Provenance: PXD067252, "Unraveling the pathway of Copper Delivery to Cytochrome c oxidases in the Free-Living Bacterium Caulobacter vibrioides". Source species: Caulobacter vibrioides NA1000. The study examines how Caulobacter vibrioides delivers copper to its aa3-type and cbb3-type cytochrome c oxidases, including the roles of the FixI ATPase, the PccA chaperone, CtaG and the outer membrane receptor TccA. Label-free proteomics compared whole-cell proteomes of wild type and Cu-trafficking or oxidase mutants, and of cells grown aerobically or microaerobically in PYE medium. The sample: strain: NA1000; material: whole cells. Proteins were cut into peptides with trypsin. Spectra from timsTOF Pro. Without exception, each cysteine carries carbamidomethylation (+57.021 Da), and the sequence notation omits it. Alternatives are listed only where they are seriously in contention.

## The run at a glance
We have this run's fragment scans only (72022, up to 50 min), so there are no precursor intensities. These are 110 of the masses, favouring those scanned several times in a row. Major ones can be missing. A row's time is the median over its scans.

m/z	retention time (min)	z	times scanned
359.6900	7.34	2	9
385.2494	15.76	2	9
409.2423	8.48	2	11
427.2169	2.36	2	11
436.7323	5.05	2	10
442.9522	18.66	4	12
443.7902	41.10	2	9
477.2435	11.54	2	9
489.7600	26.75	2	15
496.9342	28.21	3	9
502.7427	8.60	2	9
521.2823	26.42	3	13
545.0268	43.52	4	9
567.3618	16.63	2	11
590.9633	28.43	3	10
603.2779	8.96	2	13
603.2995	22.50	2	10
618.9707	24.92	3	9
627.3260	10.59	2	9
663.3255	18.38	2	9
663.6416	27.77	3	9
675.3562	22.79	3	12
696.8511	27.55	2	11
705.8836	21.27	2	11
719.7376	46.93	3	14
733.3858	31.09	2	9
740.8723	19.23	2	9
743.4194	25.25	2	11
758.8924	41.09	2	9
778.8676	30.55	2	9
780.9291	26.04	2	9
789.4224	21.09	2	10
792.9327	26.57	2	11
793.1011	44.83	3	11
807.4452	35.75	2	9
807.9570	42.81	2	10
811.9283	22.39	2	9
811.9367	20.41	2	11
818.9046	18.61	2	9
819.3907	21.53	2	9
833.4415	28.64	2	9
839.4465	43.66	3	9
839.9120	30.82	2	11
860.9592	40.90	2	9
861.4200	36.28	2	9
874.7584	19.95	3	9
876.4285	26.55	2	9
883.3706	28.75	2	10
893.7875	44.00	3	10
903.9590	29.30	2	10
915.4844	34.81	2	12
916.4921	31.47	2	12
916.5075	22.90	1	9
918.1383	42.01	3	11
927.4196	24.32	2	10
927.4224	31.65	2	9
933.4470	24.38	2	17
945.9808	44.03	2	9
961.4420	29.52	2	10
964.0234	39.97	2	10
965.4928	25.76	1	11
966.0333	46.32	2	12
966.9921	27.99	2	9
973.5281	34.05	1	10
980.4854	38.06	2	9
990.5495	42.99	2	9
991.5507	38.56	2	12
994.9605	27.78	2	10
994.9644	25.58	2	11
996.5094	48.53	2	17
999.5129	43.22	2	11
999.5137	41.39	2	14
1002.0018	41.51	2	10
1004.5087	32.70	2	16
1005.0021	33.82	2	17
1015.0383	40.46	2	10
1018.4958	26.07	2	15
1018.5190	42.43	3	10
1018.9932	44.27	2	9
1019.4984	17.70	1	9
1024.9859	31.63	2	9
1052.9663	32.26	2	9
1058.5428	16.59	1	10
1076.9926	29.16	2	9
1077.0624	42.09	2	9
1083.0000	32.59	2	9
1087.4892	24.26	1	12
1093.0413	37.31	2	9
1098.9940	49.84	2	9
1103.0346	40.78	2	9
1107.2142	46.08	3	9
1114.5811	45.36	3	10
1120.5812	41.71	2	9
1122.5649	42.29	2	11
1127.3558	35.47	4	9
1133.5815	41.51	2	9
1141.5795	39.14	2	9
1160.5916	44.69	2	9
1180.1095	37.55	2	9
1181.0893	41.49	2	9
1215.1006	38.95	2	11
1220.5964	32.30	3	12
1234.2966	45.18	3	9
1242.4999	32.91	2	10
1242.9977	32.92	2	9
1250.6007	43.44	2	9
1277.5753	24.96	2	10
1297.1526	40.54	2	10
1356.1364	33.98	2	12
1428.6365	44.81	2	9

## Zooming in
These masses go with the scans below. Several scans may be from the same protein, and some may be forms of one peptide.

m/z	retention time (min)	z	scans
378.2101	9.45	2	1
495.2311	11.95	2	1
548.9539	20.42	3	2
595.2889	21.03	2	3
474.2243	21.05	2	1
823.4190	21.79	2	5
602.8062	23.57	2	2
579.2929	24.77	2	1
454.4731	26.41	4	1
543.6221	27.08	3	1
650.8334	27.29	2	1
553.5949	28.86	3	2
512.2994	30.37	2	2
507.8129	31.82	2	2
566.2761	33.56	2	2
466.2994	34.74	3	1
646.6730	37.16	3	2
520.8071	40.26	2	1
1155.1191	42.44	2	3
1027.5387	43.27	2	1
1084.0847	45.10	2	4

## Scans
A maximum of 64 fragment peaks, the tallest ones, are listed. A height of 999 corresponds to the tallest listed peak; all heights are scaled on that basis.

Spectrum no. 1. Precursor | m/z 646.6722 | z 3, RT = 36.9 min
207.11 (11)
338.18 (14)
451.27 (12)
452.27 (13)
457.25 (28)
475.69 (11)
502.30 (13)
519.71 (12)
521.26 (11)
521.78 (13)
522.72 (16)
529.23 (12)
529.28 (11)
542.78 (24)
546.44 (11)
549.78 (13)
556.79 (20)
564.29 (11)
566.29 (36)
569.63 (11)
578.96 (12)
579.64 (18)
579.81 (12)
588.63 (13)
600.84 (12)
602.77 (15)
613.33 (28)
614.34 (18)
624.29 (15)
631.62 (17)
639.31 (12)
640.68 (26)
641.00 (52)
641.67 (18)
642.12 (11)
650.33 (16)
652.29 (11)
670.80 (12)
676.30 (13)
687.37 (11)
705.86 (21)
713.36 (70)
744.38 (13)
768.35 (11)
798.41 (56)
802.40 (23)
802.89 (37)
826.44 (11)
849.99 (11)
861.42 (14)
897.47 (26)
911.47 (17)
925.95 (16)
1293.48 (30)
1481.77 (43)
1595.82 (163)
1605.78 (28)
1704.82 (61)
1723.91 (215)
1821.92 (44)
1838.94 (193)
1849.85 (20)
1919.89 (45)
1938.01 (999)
Fragment matches:
y2+: 338.18
y3+: 451.27
y4+: 566.29
y5+: 713.36
y6+: 826.44
y7+: 897.47
y11++: 705.86
y12+: 1481.77
y13+: 1595.82
y13++: 798.41
y14+: 1723.91
y15+: 1838.94
b4+: 457.25
b9++: 521.26
b10++: 556.79
b11++: 613.33
b13++: 744.38
y15-NH3+: 1821.92
y15-NH3++: 911.47
precursor-H2O+++: 640.68
precursor-NH3+++: 641.00
precursor+: 1938.01
Proposed sequence: VDKNAIREDALFDIYR [99%]
From: DNA-directed RNA polymerase subunit beta (rpoB, B8GZW7)

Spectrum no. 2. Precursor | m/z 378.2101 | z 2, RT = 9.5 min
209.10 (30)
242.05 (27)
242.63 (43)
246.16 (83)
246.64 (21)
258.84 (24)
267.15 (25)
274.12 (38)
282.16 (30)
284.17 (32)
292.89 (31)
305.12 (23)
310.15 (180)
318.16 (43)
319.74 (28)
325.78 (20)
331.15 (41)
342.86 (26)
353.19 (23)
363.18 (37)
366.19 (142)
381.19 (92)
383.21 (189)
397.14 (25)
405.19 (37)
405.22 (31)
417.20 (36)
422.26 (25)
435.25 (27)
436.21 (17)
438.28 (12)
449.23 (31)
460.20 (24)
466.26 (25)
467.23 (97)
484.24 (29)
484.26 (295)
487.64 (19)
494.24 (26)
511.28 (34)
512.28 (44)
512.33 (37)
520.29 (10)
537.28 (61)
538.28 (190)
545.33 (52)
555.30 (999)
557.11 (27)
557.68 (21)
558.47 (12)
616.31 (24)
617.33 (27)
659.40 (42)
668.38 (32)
Fragment matches:
y2+: 246.16
y3+: 383.21
y4+: 484.26
y4++: 242.63
y5+: 555.30
y6+: 668.38
y3-NH3+: 366.19
y4-NH3+: 467.23
y5-H2O+: 537.28
y5-NH3+: 538.28
HA internal: 209.10
ATHA internal: 381.19
Proposed sequence: SLATHAR [99%]
From: DNA-directed RNA polymerase subunit beta (rpoB, B8GZW7)

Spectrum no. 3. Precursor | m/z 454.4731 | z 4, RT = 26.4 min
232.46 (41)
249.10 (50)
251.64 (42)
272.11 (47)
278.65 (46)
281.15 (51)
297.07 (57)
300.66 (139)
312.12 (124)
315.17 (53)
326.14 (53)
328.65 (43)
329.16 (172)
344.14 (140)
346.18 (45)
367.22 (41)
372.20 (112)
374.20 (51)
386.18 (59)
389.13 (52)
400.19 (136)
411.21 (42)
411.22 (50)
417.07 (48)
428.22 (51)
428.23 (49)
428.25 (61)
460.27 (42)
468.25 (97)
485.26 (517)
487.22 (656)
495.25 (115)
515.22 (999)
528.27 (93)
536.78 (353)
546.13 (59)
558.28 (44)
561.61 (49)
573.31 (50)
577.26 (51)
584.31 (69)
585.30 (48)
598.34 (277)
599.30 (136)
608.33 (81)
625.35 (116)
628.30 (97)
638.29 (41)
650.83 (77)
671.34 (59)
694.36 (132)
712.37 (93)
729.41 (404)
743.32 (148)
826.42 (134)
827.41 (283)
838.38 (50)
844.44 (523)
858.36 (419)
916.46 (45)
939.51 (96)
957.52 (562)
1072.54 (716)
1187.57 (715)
Fragment matches:
y4++: 251.64
y6+: 729.41
y7+: 844.44
y8+: 957.52
y9+: 1072.54
y9++: 536.78
y10+: 1187.57
y11++: 650.83
b3+: 329.16
b4+: 386.18
b5+: 515.22
b6+: 628.30
b7+: 743.32
b8+: 858.36
y3-NH3+: 428.23
y4-NH3+: 485.26
y5-NH3+: 598.34
y7-H2O+: 826.42
y7-NH3+: 827.41
y8-H2O+: 939.51
y9-NH3++: 528.27
y10-H2O++: 585.30
b3-NH3+: 312.12
b5-H2O++: 249.10
a5+: 487.22
IDD internal: 344.14
GRGE internal: 400.19
Proposed sequence: DGRGEIDDIDNLGNRR [99%]
From: DNA-directed RNA polymerase subunit beta (rpoB, B8GZW7)

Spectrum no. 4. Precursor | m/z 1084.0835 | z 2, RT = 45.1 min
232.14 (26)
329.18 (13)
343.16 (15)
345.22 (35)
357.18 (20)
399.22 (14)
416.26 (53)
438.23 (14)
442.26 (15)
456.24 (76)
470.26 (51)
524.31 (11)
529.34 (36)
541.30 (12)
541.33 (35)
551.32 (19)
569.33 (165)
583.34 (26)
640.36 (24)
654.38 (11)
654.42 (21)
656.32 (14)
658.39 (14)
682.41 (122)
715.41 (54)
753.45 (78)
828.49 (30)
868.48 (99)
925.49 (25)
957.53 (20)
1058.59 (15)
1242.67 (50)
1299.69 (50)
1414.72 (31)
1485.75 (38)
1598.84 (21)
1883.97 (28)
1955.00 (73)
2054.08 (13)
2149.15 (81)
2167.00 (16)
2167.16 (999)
Fragment matches:
y2+: 232.14
y3+: 345.22
y4+: 416.26
y5+: 529.34
y6+: 658.39
y7+: 715.41
y8+: 828.49
y9+: 957.53
y10+: 1058.59
y12+: 1242.67
y13+: 1299.69
y14+: 1414.72
y15+: 1485.75
y16+: 1598.84
y19+: 1883.97
y20+: 1955.00
y21+: 2054.08
b5+: 456.24
b6+: 569.33
b7+: 682.41
b8+: 753.45
b9+: 868.48
b10+: 925.49
b5-H2O+: 438.23
b6-H2O+: 551.32
a6+: 541.33
a7+: 654.42
precursor+: 2167.16
VAGD internal: 343.16
AGDI internal: 357.18
GDII internal: 399.22
Proposed sequence: IVAGDIIADGPSTELGELALGR [99%]
From: DNA-directed RNA polymerase subunit beta (rpoB, B8GZW7)

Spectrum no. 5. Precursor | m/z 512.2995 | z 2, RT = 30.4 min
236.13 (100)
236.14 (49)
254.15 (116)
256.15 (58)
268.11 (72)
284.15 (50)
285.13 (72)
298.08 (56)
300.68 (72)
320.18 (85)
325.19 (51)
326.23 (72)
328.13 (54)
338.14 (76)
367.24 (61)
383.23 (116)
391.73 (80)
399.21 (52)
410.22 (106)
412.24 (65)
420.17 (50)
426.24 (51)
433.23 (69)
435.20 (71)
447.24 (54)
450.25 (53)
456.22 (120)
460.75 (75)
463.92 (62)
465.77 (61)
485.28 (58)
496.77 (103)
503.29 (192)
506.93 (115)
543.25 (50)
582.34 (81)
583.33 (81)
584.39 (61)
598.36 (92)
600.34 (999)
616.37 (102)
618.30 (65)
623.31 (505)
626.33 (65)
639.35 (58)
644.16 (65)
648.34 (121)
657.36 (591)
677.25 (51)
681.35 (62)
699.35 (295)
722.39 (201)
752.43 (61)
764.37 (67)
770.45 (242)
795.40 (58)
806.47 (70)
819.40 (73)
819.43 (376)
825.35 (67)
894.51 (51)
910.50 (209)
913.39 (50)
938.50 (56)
Fragment matches:
y5+: 503.29
y6+: 600.34
y6++: 300.68
y7+: 657.36
y8+: 770.45
y10+: 910.50
b3+: 254.15
b4+: 367.24
y5-H2O+: 485.28
y6-H2O+: 582.34
y6-NH3+: 583.33
y7-H2O+: 639.35
y7-H2O++: 320.18
y8-H2O+: 752.43
y9-H2O++: 412.24
y10-NH3++: 447.24
b3-H2O+: 236.14
LGPG internal: 325.19
Proposed sequence: LS(-h2o)ALGPGGLTR [85%]
From: DNA-directed RNA polymerase subunit beta (rpoB, B8GZW7)

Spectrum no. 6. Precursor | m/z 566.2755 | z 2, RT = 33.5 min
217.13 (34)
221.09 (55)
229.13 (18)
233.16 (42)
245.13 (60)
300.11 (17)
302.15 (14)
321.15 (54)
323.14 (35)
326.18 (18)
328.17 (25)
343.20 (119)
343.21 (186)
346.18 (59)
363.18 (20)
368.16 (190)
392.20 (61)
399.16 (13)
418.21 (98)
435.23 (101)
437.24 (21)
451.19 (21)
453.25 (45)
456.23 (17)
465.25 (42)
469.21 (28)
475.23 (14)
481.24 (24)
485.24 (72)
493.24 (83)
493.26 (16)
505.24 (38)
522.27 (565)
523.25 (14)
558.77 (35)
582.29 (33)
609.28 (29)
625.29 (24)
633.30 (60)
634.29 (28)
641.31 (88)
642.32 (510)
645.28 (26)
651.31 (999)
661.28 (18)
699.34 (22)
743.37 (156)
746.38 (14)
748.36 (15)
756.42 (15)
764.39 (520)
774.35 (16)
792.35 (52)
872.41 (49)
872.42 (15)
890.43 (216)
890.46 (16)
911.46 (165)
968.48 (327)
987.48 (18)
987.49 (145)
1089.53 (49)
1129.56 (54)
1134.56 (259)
Fragment matches:
y3+: 435.23
y4+: 522.27
y5+: 651.31
y6+: 764.39
y7+: 911.46
y7++: 456.23
y8+: 968.48
b2+: 221.09
b3+: 368.16
b4+: 481.24
y2-NH3+: 321.15
y3-NH3+: 418.21
y4-NH3+: 505.24
y5-H2O+: 633.30
y5-NH3+: 634.29
y6-H2O+: 746.38
a4+: 453.25
Proposed sequence: YGFIESPYR [99%]
From: DNA-directed RNA polymerase subunit beta (rpoB, B8GZW7)

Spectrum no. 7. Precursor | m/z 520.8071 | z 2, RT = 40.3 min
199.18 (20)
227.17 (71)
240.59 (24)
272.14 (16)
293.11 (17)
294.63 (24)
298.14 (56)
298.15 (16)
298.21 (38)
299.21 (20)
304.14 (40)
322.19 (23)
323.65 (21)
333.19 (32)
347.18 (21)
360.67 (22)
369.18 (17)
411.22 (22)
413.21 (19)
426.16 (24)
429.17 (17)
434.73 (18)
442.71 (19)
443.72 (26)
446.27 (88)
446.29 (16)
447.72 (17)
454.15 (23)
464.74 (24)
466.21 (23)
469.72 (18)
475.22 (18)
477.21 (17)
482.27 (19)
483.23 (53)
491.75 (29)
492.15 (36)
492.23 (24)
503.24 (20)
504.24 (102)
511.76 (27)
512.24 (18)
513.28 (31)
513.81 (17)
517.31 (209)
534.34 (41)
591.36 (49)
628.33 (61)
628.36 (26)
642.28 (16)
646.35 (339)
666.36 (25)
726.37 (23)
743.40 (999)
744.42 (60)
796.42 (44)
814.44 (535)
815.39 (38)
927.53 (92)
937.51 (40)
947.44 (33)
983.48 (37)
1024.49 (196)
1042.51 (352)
Fragment matches:
y3+: 333.19
y4+: 446.27
y5+: 517.31
y6+: 646.35
y7+: 743.40
y8+: 814.44
y9+: 927.53
b2+: 227.17
b3+: 298.21
y6-H2O+: 628.33
y7-NH3+: 726.37
y8-H2O+: 796.42
a2+: 199.18
Proposed sequence: LLAPEALTGR [99%]
From: DNA-directed RNA polymerase subunit beta (rpoB, B8GZW7)

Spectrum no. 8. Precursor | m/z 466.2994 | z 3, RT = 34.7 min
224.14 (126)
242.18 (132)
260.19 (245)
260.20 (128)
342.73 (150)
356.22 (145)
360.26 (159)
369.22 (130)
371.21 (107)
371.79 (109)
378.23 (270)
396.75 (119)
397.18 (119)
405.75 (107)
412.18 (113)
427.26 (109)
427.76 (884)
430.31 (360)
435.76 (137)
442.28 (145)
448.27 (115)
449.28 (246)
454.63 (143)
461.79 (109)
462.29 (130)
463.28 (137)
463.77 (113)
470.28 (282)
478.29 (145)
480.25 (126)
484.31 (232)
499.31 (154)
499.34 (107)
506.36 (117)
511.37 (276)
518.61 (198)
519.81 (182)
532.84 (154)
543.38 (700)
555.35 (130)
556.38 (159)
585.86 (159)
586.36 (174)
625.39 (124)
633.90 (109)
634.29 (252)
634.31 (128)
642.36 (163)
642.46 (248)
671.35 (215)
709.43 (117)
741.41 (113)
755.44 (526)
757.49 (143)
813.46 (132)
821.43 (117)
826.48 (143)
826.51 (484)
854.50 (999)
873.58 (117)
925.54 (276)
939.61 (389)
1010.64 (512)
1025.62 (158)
Fragment matches:
y2+: 260.20
y4+: 430.31
y5+: 543.38
y6+: 642.46
y7+: 757.49
y10++: 585.86
b4+: 511.37
b6+: 755.44
b6++: 378.23
b7+: 854.50
b7++: 427.76
b8++: 484.31
b9++: 519.81
y11-NH3++: 633.90
b6-H2O++: 369.22
y10++ iso1: 586.36
Proposed sequence: ILRKEDVLAVLK [99%]
From: DNA-directed RNA polymerase subunit beta (rpoB, B8GZW7)

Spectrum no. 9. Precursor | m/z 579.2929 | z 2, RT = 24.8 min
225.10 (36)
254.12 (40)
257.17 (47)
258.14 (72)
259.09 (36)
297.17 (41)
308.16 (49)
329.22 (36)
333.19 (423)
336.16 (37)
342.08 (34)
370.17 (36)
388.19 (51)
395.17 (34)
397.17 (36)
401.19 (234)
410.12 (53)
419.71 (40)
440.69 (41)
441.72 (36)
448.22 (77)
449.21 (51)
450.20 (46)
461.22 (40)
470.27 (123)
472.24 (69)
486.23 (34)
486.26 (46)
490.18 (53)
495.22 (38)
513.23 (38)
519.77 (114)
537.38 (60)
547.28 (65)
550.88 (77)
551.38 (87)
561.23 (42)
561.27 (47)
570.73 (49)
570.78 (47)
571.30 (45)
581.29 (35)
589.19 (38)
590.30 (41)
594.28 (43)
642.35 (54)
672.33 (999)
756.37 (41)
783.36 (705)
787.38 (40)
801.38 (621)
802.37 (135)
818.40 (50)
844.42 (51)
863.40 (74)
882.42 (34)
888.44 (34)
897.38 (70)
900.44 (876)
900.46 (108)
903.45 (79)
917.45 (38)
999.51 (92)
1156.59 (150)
Fragment matches:
y3+: 333.19
y4+: 448.22
y6+: 672.33
y7+: 801.38
y7++: 401.19
y8+: 900.44
y9+: 999.51
b3+: 258.14
b5+: 486.26
b9+: 882.42
y7-H2O+: 783.36
y8-H2O++: 441.72
y10-H2O++: 519.77
precursor-NH3++: 570.78
Proposed sequence: TGVVEQ(-nh3)IDGTR [70%]
From: DNA-directed RNA polymerase subunit beta (rpoB, B8GZW7), if the peptide is right

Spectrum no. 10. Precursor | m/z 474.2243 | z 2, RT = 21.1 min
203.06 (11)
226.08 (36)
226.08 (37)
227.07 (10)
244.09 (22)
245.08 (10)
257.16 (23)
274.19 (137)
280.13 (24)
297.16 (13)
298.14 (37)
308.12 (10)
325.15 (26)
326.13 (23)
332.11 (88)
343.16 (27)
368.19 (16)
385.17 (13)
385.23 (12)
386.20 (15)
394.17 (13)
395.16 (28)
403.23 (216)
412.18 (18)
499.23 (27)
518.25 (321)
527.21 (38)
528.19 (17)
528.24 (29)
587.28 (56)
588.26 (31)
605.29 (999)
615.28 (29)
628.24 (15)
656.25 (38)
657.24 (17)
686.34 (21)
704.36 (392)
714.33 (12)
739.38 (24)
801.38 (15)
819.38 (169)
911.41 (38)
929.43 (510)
Fragment matches:
y2+: 274.19
y3+: 403.23
y4+: 518.25
y5+: 605.29
y6+: 704.36
y7+: 819.38
b2+: 244.09
b3+: 343.16
y2-NH3+: 257.16
y3-NH3+: 386.20
y5-H2O+: 587.28
y5-NH3+: 588.26
y6-H2O+: 686.34
b2-H2O+: 226.08
b2-NH3+: 227.07
b3-H2O+: 325.15
b3-NH3+: 326.13
b4-H2O+: 412.18
b5-H2O+: 527.21
b5-NH3+: 528.19
b6-H2O+: 656.25
b6-NH3+: 657.24
DE internal: 245.08
SDE internal: 332.11
Proposed sequence: QDVSDEVR [99%]
From: DNA-directed RNA polymerase subunit beta (rpoB, B8GZW7)

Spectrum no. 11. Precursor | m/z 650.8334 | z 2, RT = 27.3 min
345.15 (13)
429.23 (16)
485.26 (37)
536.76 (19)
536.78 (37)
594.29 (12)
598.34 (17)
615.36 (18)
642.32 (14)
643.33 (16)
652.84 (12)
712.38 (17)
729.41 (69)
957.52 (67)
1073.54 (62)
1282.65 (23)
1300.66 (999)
Relative to scan 3, this peptide measures about 514.21 Da lighter. The peaks in common include scan 3's y6+, y8+ and y9++.
Fragment matches:
y5+: 615.36
y6+: 729.41
y8+: 957.52
y9++: 536.78
y10++: 594.29
y4-NH3+: 485.26
y5-NH3+: 598.34
y6-NH3+: 712.38
precursor-NH3++: 642.32
precursor+: 1300.66
Proposed sequence: IDDIDNLGNRR [99%]
From: DNA-directed RNA polymerase subunit beta (rpoB, B8GZW7)

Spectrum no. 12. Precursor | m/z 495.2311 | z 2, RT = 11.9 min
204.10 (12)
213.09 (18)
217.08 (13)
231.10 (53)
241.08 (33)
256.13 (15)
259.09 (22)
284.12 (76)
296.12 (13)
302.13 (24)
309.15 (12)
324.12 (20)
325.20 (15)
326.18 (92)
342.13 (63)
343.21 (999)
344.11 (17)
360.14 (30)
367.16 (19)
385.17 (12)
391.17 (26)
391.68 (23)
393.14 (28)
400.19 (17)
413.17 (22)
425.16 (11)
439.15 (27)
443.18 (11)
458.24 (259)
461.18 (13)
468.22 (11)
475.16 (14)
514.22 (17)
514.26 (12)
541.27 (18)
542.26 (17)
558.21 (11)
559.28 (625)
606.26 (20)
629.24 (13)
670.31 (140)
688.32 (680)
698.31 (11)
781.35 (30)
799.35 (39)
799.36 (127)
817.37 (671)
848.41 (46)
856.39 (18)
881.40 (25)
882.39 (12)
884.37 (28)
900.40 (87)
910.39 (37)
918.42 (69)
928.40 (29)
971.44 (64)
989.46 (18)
Fragment matches:
y3+: 343.21
y4+: 458.24
y5+: 559.28
y6+: 688.32
y7+: 817.37
y8+: 918.42
b3+: 302.13
y3-H2O+: 325.20
y3-NH3+: 326.18
y5-H2O+: 541.27
y5-NH3+: 542.26
y6-H2O+: 670.31
y7-H2O+: 799.36
y7-H2O++: 400.19
y8-H2O+: 900.40
b3-H2O+: 284.12
b4-H2O+: 413.17
b5-H2O+: 514.22
b6-H2O+: 629.24
DP internal: 213.09
TD internal: 217.08
TE internal: 231.10
EE-H2O internal: 241.08
EE internal: 259.09
ETDP internal: 443.18
TEET internal: 461.18
Proposed sequence: ATEETDPAR [99%]
From: DNA-directed RNA polymerase subunit beta (rpoB, B8GZW7)

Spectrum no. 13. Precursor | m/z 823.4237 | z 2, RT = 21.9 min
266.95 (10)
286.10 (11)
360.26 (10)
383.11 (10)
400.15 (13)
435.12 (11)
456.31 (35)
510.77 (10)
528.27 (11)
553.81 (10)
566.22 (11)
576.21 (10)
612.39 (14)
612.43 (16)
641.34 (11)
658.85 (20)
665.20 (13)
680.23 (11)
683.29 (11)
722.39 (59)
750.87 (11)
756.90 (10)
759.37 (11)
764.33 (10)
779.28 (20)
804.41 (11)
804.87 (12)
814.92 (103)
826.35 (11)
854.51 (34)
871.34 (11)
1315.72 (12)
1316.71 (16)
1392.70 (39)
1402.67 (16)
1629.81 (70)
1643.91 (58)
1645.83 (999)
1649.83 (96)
Fragment matches:
y4+: 456.31
y5+: 612.43
y7+: 854.51
y11+: 1315.72
y12++: 722.39
b4-H2O+: 400.15
precursor-NH3++: 814.92
precursor+: 1645.83
y11+ iso1: 1316.71
Proposed sequence: SN(deam)QSTCINQRPLVK [50%]; else SNQSTCINQRPLVK selected as M+1 [25%]
Either deamidation, or the instrument picked a heavier isotope.
From: DNA-directed RNA polymerase subunit beta (rpoB, B8GZW7), if the peptide is right

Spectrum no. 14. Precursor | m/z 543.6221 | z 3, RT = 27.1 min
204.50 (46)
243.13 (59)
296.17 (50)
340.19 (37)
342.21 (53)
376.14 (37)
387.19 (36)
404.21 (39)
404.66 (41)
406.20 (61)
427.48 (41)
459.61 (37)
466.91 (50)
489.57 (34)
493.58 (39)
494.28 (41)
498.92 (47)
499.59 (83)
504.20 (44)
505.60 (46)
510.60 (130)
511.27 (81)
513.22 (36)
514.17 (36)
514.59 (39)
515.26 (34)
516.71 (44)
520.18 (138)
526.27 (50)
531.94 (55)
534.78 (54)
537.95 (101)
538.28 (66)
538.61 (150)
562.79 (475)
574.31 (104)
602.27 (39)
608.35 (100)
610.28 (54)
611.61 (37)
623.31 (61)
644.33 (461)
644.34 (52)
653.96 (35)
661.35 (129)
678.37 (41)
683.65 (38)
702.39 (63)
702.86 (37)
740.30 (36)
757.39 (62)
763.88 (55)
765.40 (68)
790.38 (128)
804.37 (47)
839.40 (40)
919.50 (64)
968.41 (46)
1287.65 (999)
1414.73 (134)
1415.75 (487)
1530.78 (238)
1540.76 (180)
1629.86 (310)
Fragment matches:
y3+: 494.28
y4++: 296.17
y5+: 678.37
y6++: 404.21
y9++: 562.79
y10+: 1287.65
y10++: 644.33
y11+: 1415.75
y12++: 765.40
y12+++: 510.60
b3+: 342.21
y4-NH3+: 574.31
y5-NH3+: 661.35
y6-NH3+: 790.38
precursor-NH3+++: 537.95
IE internal: 243.13
Proposed sequence: VNKYGFIESPYRR [99%]
From: DNA-directed RNA polymerase subunit beta (rpoB, B8GZW7)

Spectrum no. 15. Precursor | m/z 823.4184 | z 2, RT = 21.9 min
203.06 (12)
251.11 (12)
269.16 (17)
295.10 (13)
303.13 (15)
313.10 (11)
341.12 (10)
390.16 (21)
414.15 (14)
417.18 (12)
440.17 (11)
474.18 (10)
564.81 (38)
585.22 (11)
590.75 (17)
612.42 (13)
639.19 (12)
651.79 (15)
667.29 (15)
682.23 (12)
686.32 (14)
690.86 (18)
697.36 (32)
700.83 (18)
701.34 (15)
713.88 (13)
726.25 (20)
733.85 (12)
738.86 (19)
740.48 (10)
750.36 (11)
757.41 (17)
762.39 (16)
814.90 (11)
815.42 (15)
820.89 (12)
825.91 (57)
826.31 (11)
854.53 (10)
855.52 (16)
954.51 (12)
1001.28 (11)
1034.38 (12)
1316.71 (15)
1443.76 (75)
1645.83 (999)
Fragment matches:
y5+: 612.42
y6+: 740.48
y7+: 855.52
y9++: 564.81
y11+: 1316.71
b4+: 417.18
b12++: 700.83
b13++: 750.36
y12-H2O++: 713.88
precursor-NH3++: 814.90
precursor+: 1645.83
Proposed sequence: SNQSTCIN(deam)QRPLVK [40%]; else SN(deam)QSTCINQRPLVK [20%]; else SNQSTCINQ(deam)RPLVK [5%]
The fragments leave the site open.
From: DNA-directed RNA polymerase subunit beta (rpoB, B8GZW7), if the peptide is right

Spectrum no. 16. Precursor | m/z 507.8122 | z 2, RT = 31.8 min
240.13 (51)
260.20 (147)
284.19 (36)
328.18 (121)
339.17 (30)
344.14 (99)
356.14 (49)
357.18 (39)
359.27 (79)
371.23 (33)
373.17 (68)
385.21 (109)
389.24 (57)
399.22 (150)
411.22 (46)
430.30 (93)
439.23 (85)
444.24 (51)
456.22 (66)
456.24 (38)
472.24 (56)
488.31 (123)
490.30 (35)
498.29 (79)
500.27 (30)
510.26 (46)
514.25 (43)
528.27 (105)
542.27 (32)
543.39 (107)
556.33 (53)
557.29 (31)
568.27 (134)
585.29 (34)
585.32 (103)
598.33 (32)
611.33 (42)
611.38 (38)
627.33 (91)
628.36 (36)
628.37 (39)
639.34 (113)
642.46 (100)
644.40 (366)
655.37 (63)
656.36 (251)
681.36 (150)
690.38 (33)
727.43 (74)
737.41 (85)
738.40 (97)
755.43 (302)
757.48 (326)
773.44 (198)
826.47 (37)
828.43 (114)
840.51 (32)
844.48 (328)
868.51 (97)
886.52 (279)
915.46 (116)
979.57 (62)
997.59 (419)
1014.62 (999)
Relative to scan 8, this peptide measures about 382.27 Da lighter. Shared peaks include scan 8's y2+, y4+, y5+, y6+ and y7+. Shifted by that mass: scan 8's b6+ to 373.17 (b3+ here), b7+ to 472.24 (b4+ here).
Fragment matches:
y2+: 260.20
y3+: 359.27
y4+: 430.30
y5+: 543.39
y6+: 642.46
y7+: 757.48
y8+: 886.52
b3+: 373.17
b4+: 472.24
b5+: 585.32
b6+: 656.36
b7+: 755.43
b8+: 868.51
b2-H2O+: 240.13
b3-NH3+: 356.14
b6-NH3+: 639.34
b7-H2O+: 737.41
b7-NH3+: 738.40
a4+: 444.24
a7+: 727.43
a8+: 840.51
precursor+: 1014.62
DVL internal: 328.18
EDV internal: 344.14
DVLA internal: 399.22
Proposed sequence: KEDVLAVLK [99%]
From: DNA-directed RNA polymerase subunit beta (rpoB, B8GZW7)
Probable co-eluting peptide: GIAEGVVEIK, 2+, precursor 507.79. Ions: y3+ 389.24, y4+ 488.31, y6+ 644.40, y7+ 773.44, y8+ 844.48

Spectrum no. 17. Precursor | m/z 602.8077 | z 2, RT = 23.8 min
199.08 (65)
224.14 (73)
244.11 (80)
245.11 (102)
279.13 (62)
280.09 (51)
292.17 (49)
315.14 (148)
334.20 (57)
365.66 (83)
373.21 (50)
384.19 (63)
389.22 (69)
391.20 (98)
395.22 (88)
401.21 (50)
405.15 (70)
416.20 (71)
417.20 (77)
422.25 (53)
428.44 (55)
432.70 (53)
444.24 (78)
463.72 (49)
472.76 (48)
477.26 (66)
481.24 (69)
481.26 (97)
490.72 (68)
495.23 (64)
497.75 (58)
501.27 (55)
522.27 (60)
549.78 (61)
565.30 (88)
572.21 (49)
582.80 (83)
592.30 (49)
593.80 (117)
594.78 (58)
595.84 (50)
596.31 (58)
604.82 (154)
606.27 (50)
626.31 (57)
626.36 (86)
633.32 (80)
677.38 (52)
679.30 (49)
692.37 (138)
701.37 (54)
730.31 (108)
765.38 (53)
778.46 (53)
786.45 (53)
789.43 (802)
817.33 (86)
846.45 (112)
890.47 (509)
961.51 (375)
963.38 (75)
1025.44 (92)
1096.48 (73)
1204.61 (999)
Fragment matches:
y3+: 401.21
y5+: 692.37
y6+: 789.43
y6++: 395.22
y7+: 890.47
y8+: 961.51
y8++: 481.26
b2+: 244.11
b3+: 315.14
b4+: 416.20
y3-NH3+: 384.19
y9-H2O++: 565.30
b5-H2O+: 495.23
precursor-H2O++: 593.80
precursor+: 1204.61
PYK internal: 389.22
Proposed sequence: GWATPYKPER [99%]
From: DNA-directed RNA polymerase subunit beta (rpoB, B8GZW7)

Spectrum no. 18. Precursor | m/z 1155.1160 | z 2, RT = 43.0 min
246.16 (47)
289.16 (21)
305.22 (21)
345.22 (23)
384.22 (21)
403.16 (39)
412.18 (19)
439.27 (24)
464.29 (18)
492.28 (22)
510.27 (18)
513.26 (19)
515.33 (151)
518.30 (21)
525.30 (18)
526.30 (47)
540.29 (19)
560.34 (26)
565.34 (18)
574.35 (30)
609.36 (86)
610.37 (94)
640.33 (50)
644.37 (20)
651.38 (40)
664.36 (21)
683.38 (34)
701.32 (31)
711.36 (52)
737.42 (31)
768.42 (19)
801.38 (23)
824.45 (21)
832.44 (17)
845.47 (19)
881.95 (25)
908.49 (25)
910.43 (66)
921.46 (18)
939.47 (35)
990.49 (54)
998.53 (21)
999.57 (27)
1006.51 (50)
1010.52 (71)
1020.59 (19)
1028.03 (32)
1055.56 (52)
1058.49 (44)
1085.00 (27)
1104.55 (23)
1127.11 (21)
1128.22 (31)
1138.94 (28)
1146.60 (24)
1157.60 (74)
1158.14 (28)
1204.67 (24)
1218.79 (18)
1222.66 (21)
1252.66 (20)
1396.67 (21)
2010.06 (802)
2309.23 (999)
Fragment matches:
y2+: 246.16
y5+: 515.33
y6+: 644.37
y8+: 832.44
y10+: 990.49
y20+: 2010.06
b6+: 609.36
b7+: 737.42
b8+: 824.45
b9+: 939.47
b10+: 1010.52
b5-H2O+: 492.28
b9-H2O+: 921.46
precursor-NH3++: 1146.60
PLVQS internal: 525.30
PLVQSD internal: 640.33
Proposed sequence: Q(deam)AVPLVQSDAPLVGTGMEAVVAR [90%]
From: DNA-directed RNA polymerase subunit beta (rpoB, B8GZW7)

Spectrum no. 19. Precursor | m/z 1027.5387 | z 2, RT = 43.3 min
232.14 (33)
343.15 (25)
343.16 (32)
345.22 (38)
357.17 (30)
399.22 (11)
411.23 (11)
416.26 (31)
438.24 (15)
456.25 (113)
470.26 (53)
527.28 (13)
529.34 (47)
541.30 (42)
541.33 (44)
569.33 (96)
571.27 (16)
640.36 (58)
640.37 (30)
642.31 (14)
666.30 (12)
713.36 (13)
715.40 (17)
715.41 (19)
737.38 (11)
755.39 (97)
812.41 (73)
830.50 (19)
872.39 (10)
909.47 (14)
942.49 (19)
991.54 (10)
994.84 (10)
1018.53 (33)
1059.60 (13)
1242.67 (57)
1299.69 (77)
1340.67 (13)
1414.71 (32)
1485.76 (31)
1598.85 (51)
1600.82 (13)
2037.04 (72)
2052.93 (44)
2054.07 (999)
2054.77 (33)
Relative to scan 4, the neutral mass is about 113.09 Da lighter. Recurring here: scan 4's y4+, y5+, y7+, y12+, y13+, y14+, y15+ and y16+. Moved by the same mass: scan 4's b5+ to 343.16 (b4+ here), b6+ to 456.25 (b5+ here), b7+ to 569.33 (b6+ here), b8+ to 640.36 (b7+ here), b9+ to 755.39 (b8+ here).
Fragment matches:
y2+: 232.14
y3+: 345.22
y4+: 416.26
y5+: 529.34
y7+: 715.41
y12+: 1242.67
y13+: 1299.69
y14+: 1414.71
y15+: 1485.76
y16+: 1598.85
y19++: 942.49
b4+: 343.16
b5+: 456.25
b6+: 569.33
b7+: 640.36
b8+: 755.39
b9+: 812.41
b10+: 909.47
y6-H2O+: 640.37
b8-H2O+: 737.38
a6+: 541.33
precursor-H2O++: 1018.53
precursor+: 2054.07
GDII internal: 399.22
Proposed sequence: VAGDIIADGPSTELGELALGR [99%]
From: DNA-directed RNA polymerase subunit beta (rpoB, B8GZW7)

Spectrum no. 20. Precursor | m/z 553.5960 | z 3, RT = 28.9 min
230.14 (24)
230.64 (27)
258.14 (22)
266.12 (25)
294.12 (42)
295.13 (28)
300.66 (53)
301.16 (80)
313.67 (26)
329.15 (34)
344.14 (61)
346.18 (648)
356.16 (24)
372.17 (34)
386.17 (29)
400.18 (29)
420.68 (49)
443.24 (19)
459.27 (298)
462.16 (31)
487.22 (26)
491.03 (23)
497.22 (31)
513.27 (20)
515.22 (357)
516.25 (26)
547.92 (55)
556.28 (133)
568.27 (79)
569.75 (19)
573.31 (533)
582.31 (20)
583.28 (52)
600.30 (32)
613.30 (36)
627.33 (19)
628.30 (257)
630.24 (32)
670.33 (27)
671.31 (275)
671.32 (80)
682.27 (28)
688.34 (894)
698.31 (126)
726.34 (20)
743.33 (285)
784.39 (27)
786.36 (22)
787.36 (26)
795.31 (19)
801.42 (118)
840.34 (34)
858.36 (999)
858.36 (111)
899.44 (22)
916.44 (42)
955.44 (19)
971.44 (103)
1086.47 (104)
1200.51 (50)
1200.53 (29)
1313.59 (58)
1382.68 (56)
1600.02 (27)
Compared with scan 3, this peptide measures about 156.10 Da lighter. Recurring here: scan 3's b3+, b4+, b5+, b6+, b7+ and b8+. Moved by the same mass: that scan's y6+ to 573.31 (y5+ here), y7+ to 688.34 (y6+ here), y8+ to 801.42 (y7+ here), y9+ to 916.44 (y8+ here).
Fragment matches:
y3+: 346.18
y4+: 459.27
y4++: 230.14
y5+: 573.31
y6+: 688.34
y7+: 801.42
y8+: 916.44
b3+: 329.15
b4+: 386.17
b5+: 515.22
b6+: 628.30
b7+: 743.33
b7++: 372.17
b8+: 858.36
b9+: 971.44
b10+: 1086.47
b11+: 1200.51
b12+: 1313.59
y5-NH3+: 556.28
y6-H2O+: 670.33
y6-NH3+: 671.31
y7-NH3+: 784.39
b5-H2O+: 497.22
b8-H2O+: 840.34
b8-H2O++: 420.68
a3+: 301.16
precursor-NH3+++: 547.92
IDD internal: 344.14
DNLG internal: 400.18
Proposed sequence: DGRGEIDDIDNLGNR [99%]
From: DNA-directed RNA polymerase subunit beta (rpoB, B8GZW7)

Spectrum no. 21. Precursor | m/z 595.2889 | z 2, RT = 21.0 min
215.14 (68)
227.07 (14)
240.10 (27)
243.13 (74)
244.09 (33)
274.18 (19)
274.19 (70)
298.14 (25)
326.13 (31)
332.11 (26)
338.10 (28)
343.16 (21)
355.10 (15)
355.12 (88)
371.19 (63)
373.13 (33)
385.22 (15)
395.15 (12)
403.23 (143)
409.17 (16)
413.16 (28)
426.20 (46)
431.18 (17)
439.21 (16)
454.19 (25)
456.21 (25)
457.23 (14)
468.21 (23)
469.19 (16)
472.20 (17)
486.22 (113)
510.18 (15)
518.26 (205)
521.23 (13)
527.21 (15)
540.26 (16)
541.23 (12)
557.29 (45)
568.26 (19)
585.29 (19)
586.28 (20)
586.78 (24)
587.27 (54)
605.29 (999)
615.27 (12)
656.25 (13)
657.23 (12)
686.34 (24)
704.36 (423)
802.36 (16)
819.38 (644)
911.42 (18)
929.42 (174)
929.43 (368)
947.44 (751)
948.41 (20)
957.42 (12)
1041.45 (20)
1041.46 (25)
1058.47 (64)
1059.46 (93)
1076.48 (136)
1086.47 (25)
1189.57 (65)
Relative to scan 10, the neutral mass is about 242.13 Da heavier. Shared peaks include that scan's y2+, y3+, y4+, y5+, y6+ and y7+. Shifted by that mass: that scan's b2+ to 486.22 (b4+ here), b3+ to 585.29 (b5+ here).
Fragment matches:
y2+: 274.19
y3+: 403.23
y4+: 518.26
y5+: 605.29
y6+: 704.36
y7+: 819.38
y8+: 947.44
y9+: 1076.48
b2+: 243.13
b3+: 371.19
b4+: 486.22
b5+: 585.29
y3-H2O+: 385.22
y5-H2O+: 587.27
y6-H2O+: 686.34
y7-NH3+: 802.36
y8-H2O+: 929.43
y9-H2O+: 1058.47
y9-NH3+: 1059.46
b4-H2O+: 468.21
b4-NH3+: 469.19
b5-NH3+: 568.26
a2+: 215.14
a5+: 557.29
precursor-H2O++: 586.28
precursor-NH3++: 586.78
precursor+: 1189.57
QD internal: 244.09
SDE internal: 332.11
QDV internal: 343.16
EQD-H2O internal: 355.12
EQD internal: 373.13
VSDE internal: 431.18
EQDV internal: 472.20
Proposed sequence: LEQDVSDEVR [99%]
From: DNA-directed RNA polymerase subunit beta (rpoB, B8GZW7)

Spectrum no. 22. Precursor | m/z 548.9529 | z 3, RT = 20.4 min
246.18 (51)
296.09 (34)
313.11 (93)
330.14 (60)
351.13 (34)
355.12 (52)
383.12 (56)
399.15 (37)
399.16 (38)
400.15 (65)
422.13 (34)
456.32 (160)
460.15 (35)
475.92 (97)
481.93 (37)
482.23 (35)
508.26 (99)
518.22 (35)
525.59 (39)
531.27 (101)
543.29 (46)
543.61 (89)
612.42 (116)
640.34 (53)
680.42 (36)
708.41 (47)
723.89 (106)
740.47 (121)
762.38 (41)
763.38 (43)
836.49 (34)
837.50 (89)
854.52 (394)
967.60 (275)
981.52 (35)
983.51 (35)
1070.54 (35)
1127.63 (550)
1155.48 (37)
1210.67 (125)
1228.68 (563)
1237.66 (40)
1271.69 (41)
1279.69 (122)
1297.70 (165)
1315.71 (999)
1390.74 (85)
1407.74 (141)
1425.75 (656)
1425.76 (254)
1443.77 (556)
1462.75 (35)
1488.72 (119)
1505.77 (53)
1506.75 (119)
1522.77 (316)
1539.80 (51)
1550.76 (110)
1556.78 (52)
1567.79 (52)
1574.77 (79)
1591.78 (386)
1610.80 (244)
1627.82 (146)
Fragment matches:
y2+: 246.18
y4+: 456.32
y5+: 612.42
y6+: 740.47
y7+: 854.52
y8+: 967.60
y9+: 1127.63
y10+: 1228.68
y11+: 1315.71
y12+: 1443.77
y12+++: 481.93
b3+: 330.14
b5+: 518.22
y7-NH3+: 837.50
y10-H2O+: 1210.67
y11-H2O+: 1297.70
y12-H2O+: 1425.76
y13-H2O+: 1539.80
b3-NH3+: 313.11
b4-H2O+: 399.16
b4-NH3+: 400.15
Proposed sequence: SNQSTCINQRPLVK [99%]
From: DNA-directed RNA polymerase subunit beta (rpoB, B8GZW7)

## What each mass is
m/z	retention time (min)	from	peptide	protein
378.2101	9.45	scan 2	SLATHAR	rpoB
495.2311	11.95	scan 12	ATEETDPAR	rpoB
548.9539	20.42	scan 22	SNQSTCINQRPLVK	rpoB
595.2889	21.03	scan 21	LEQDVSDEVR	rpoB
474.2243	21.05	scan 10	QDVSDEVR	rpoB
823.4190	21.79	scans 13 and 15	SN(deam)QSTCINQRPLVK (only a guess)	rpoB, if the peptide is right
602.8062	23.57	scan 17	GWATPYKPER	rpoB
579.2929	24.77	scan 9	TGVVEQ(-nh3)IDGTR (uncertain)	rpoB, if the peptide is right
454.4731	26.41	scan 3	DGRGEIDDIDNLGNRR	rpoB
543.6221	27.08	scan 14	VNKYGFIESPYRR	rpoB
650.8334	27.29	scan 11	IDDIDNLGNRR	rpoB
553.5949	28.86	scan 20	DGRGEIDDIDNLGNR	rpoB
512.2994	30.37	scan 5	LS(-h2o)ALGPGGLTR	rpoB
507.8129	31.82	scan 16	KEDVLAVLK	rpoB
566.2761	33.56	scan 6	YGFIESPYR	rpoB
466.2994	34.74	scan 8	ILRKEDVLAVLK	rpoB
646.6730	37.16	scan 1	VDKNAIREDALFDIYR	rpoB
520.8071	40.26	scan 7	LLAPEALTGR	rpoB
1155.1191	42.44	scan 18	Q(deam)AVPLVQSDAPLVGTGMEAVVAR	rpoB
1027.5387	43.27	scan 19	VAGDIIADGPSTELGELALGR	rpoB
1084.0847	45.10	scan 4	IVAGDIIADGPSTELGELALGR	rpoB

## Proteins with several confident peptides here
- Scans 1, 2, 3, 4, 5, 6, 7, 8, 10, 11, 12, 14, 16, 17, 18, 19, 20, 21 and 22: 19 peptides of DNA-directed RNA polymerase subunit beta (rpoB, B8GZW7). These scans cover residues 242-251, 294-303, 361-376, 417-438, 445-460, 538-548, 582-601, 695-717, 743-751, 765-778 and 783-804 of its 1356 residues. Scans 9, 13 and 15 may belong here too.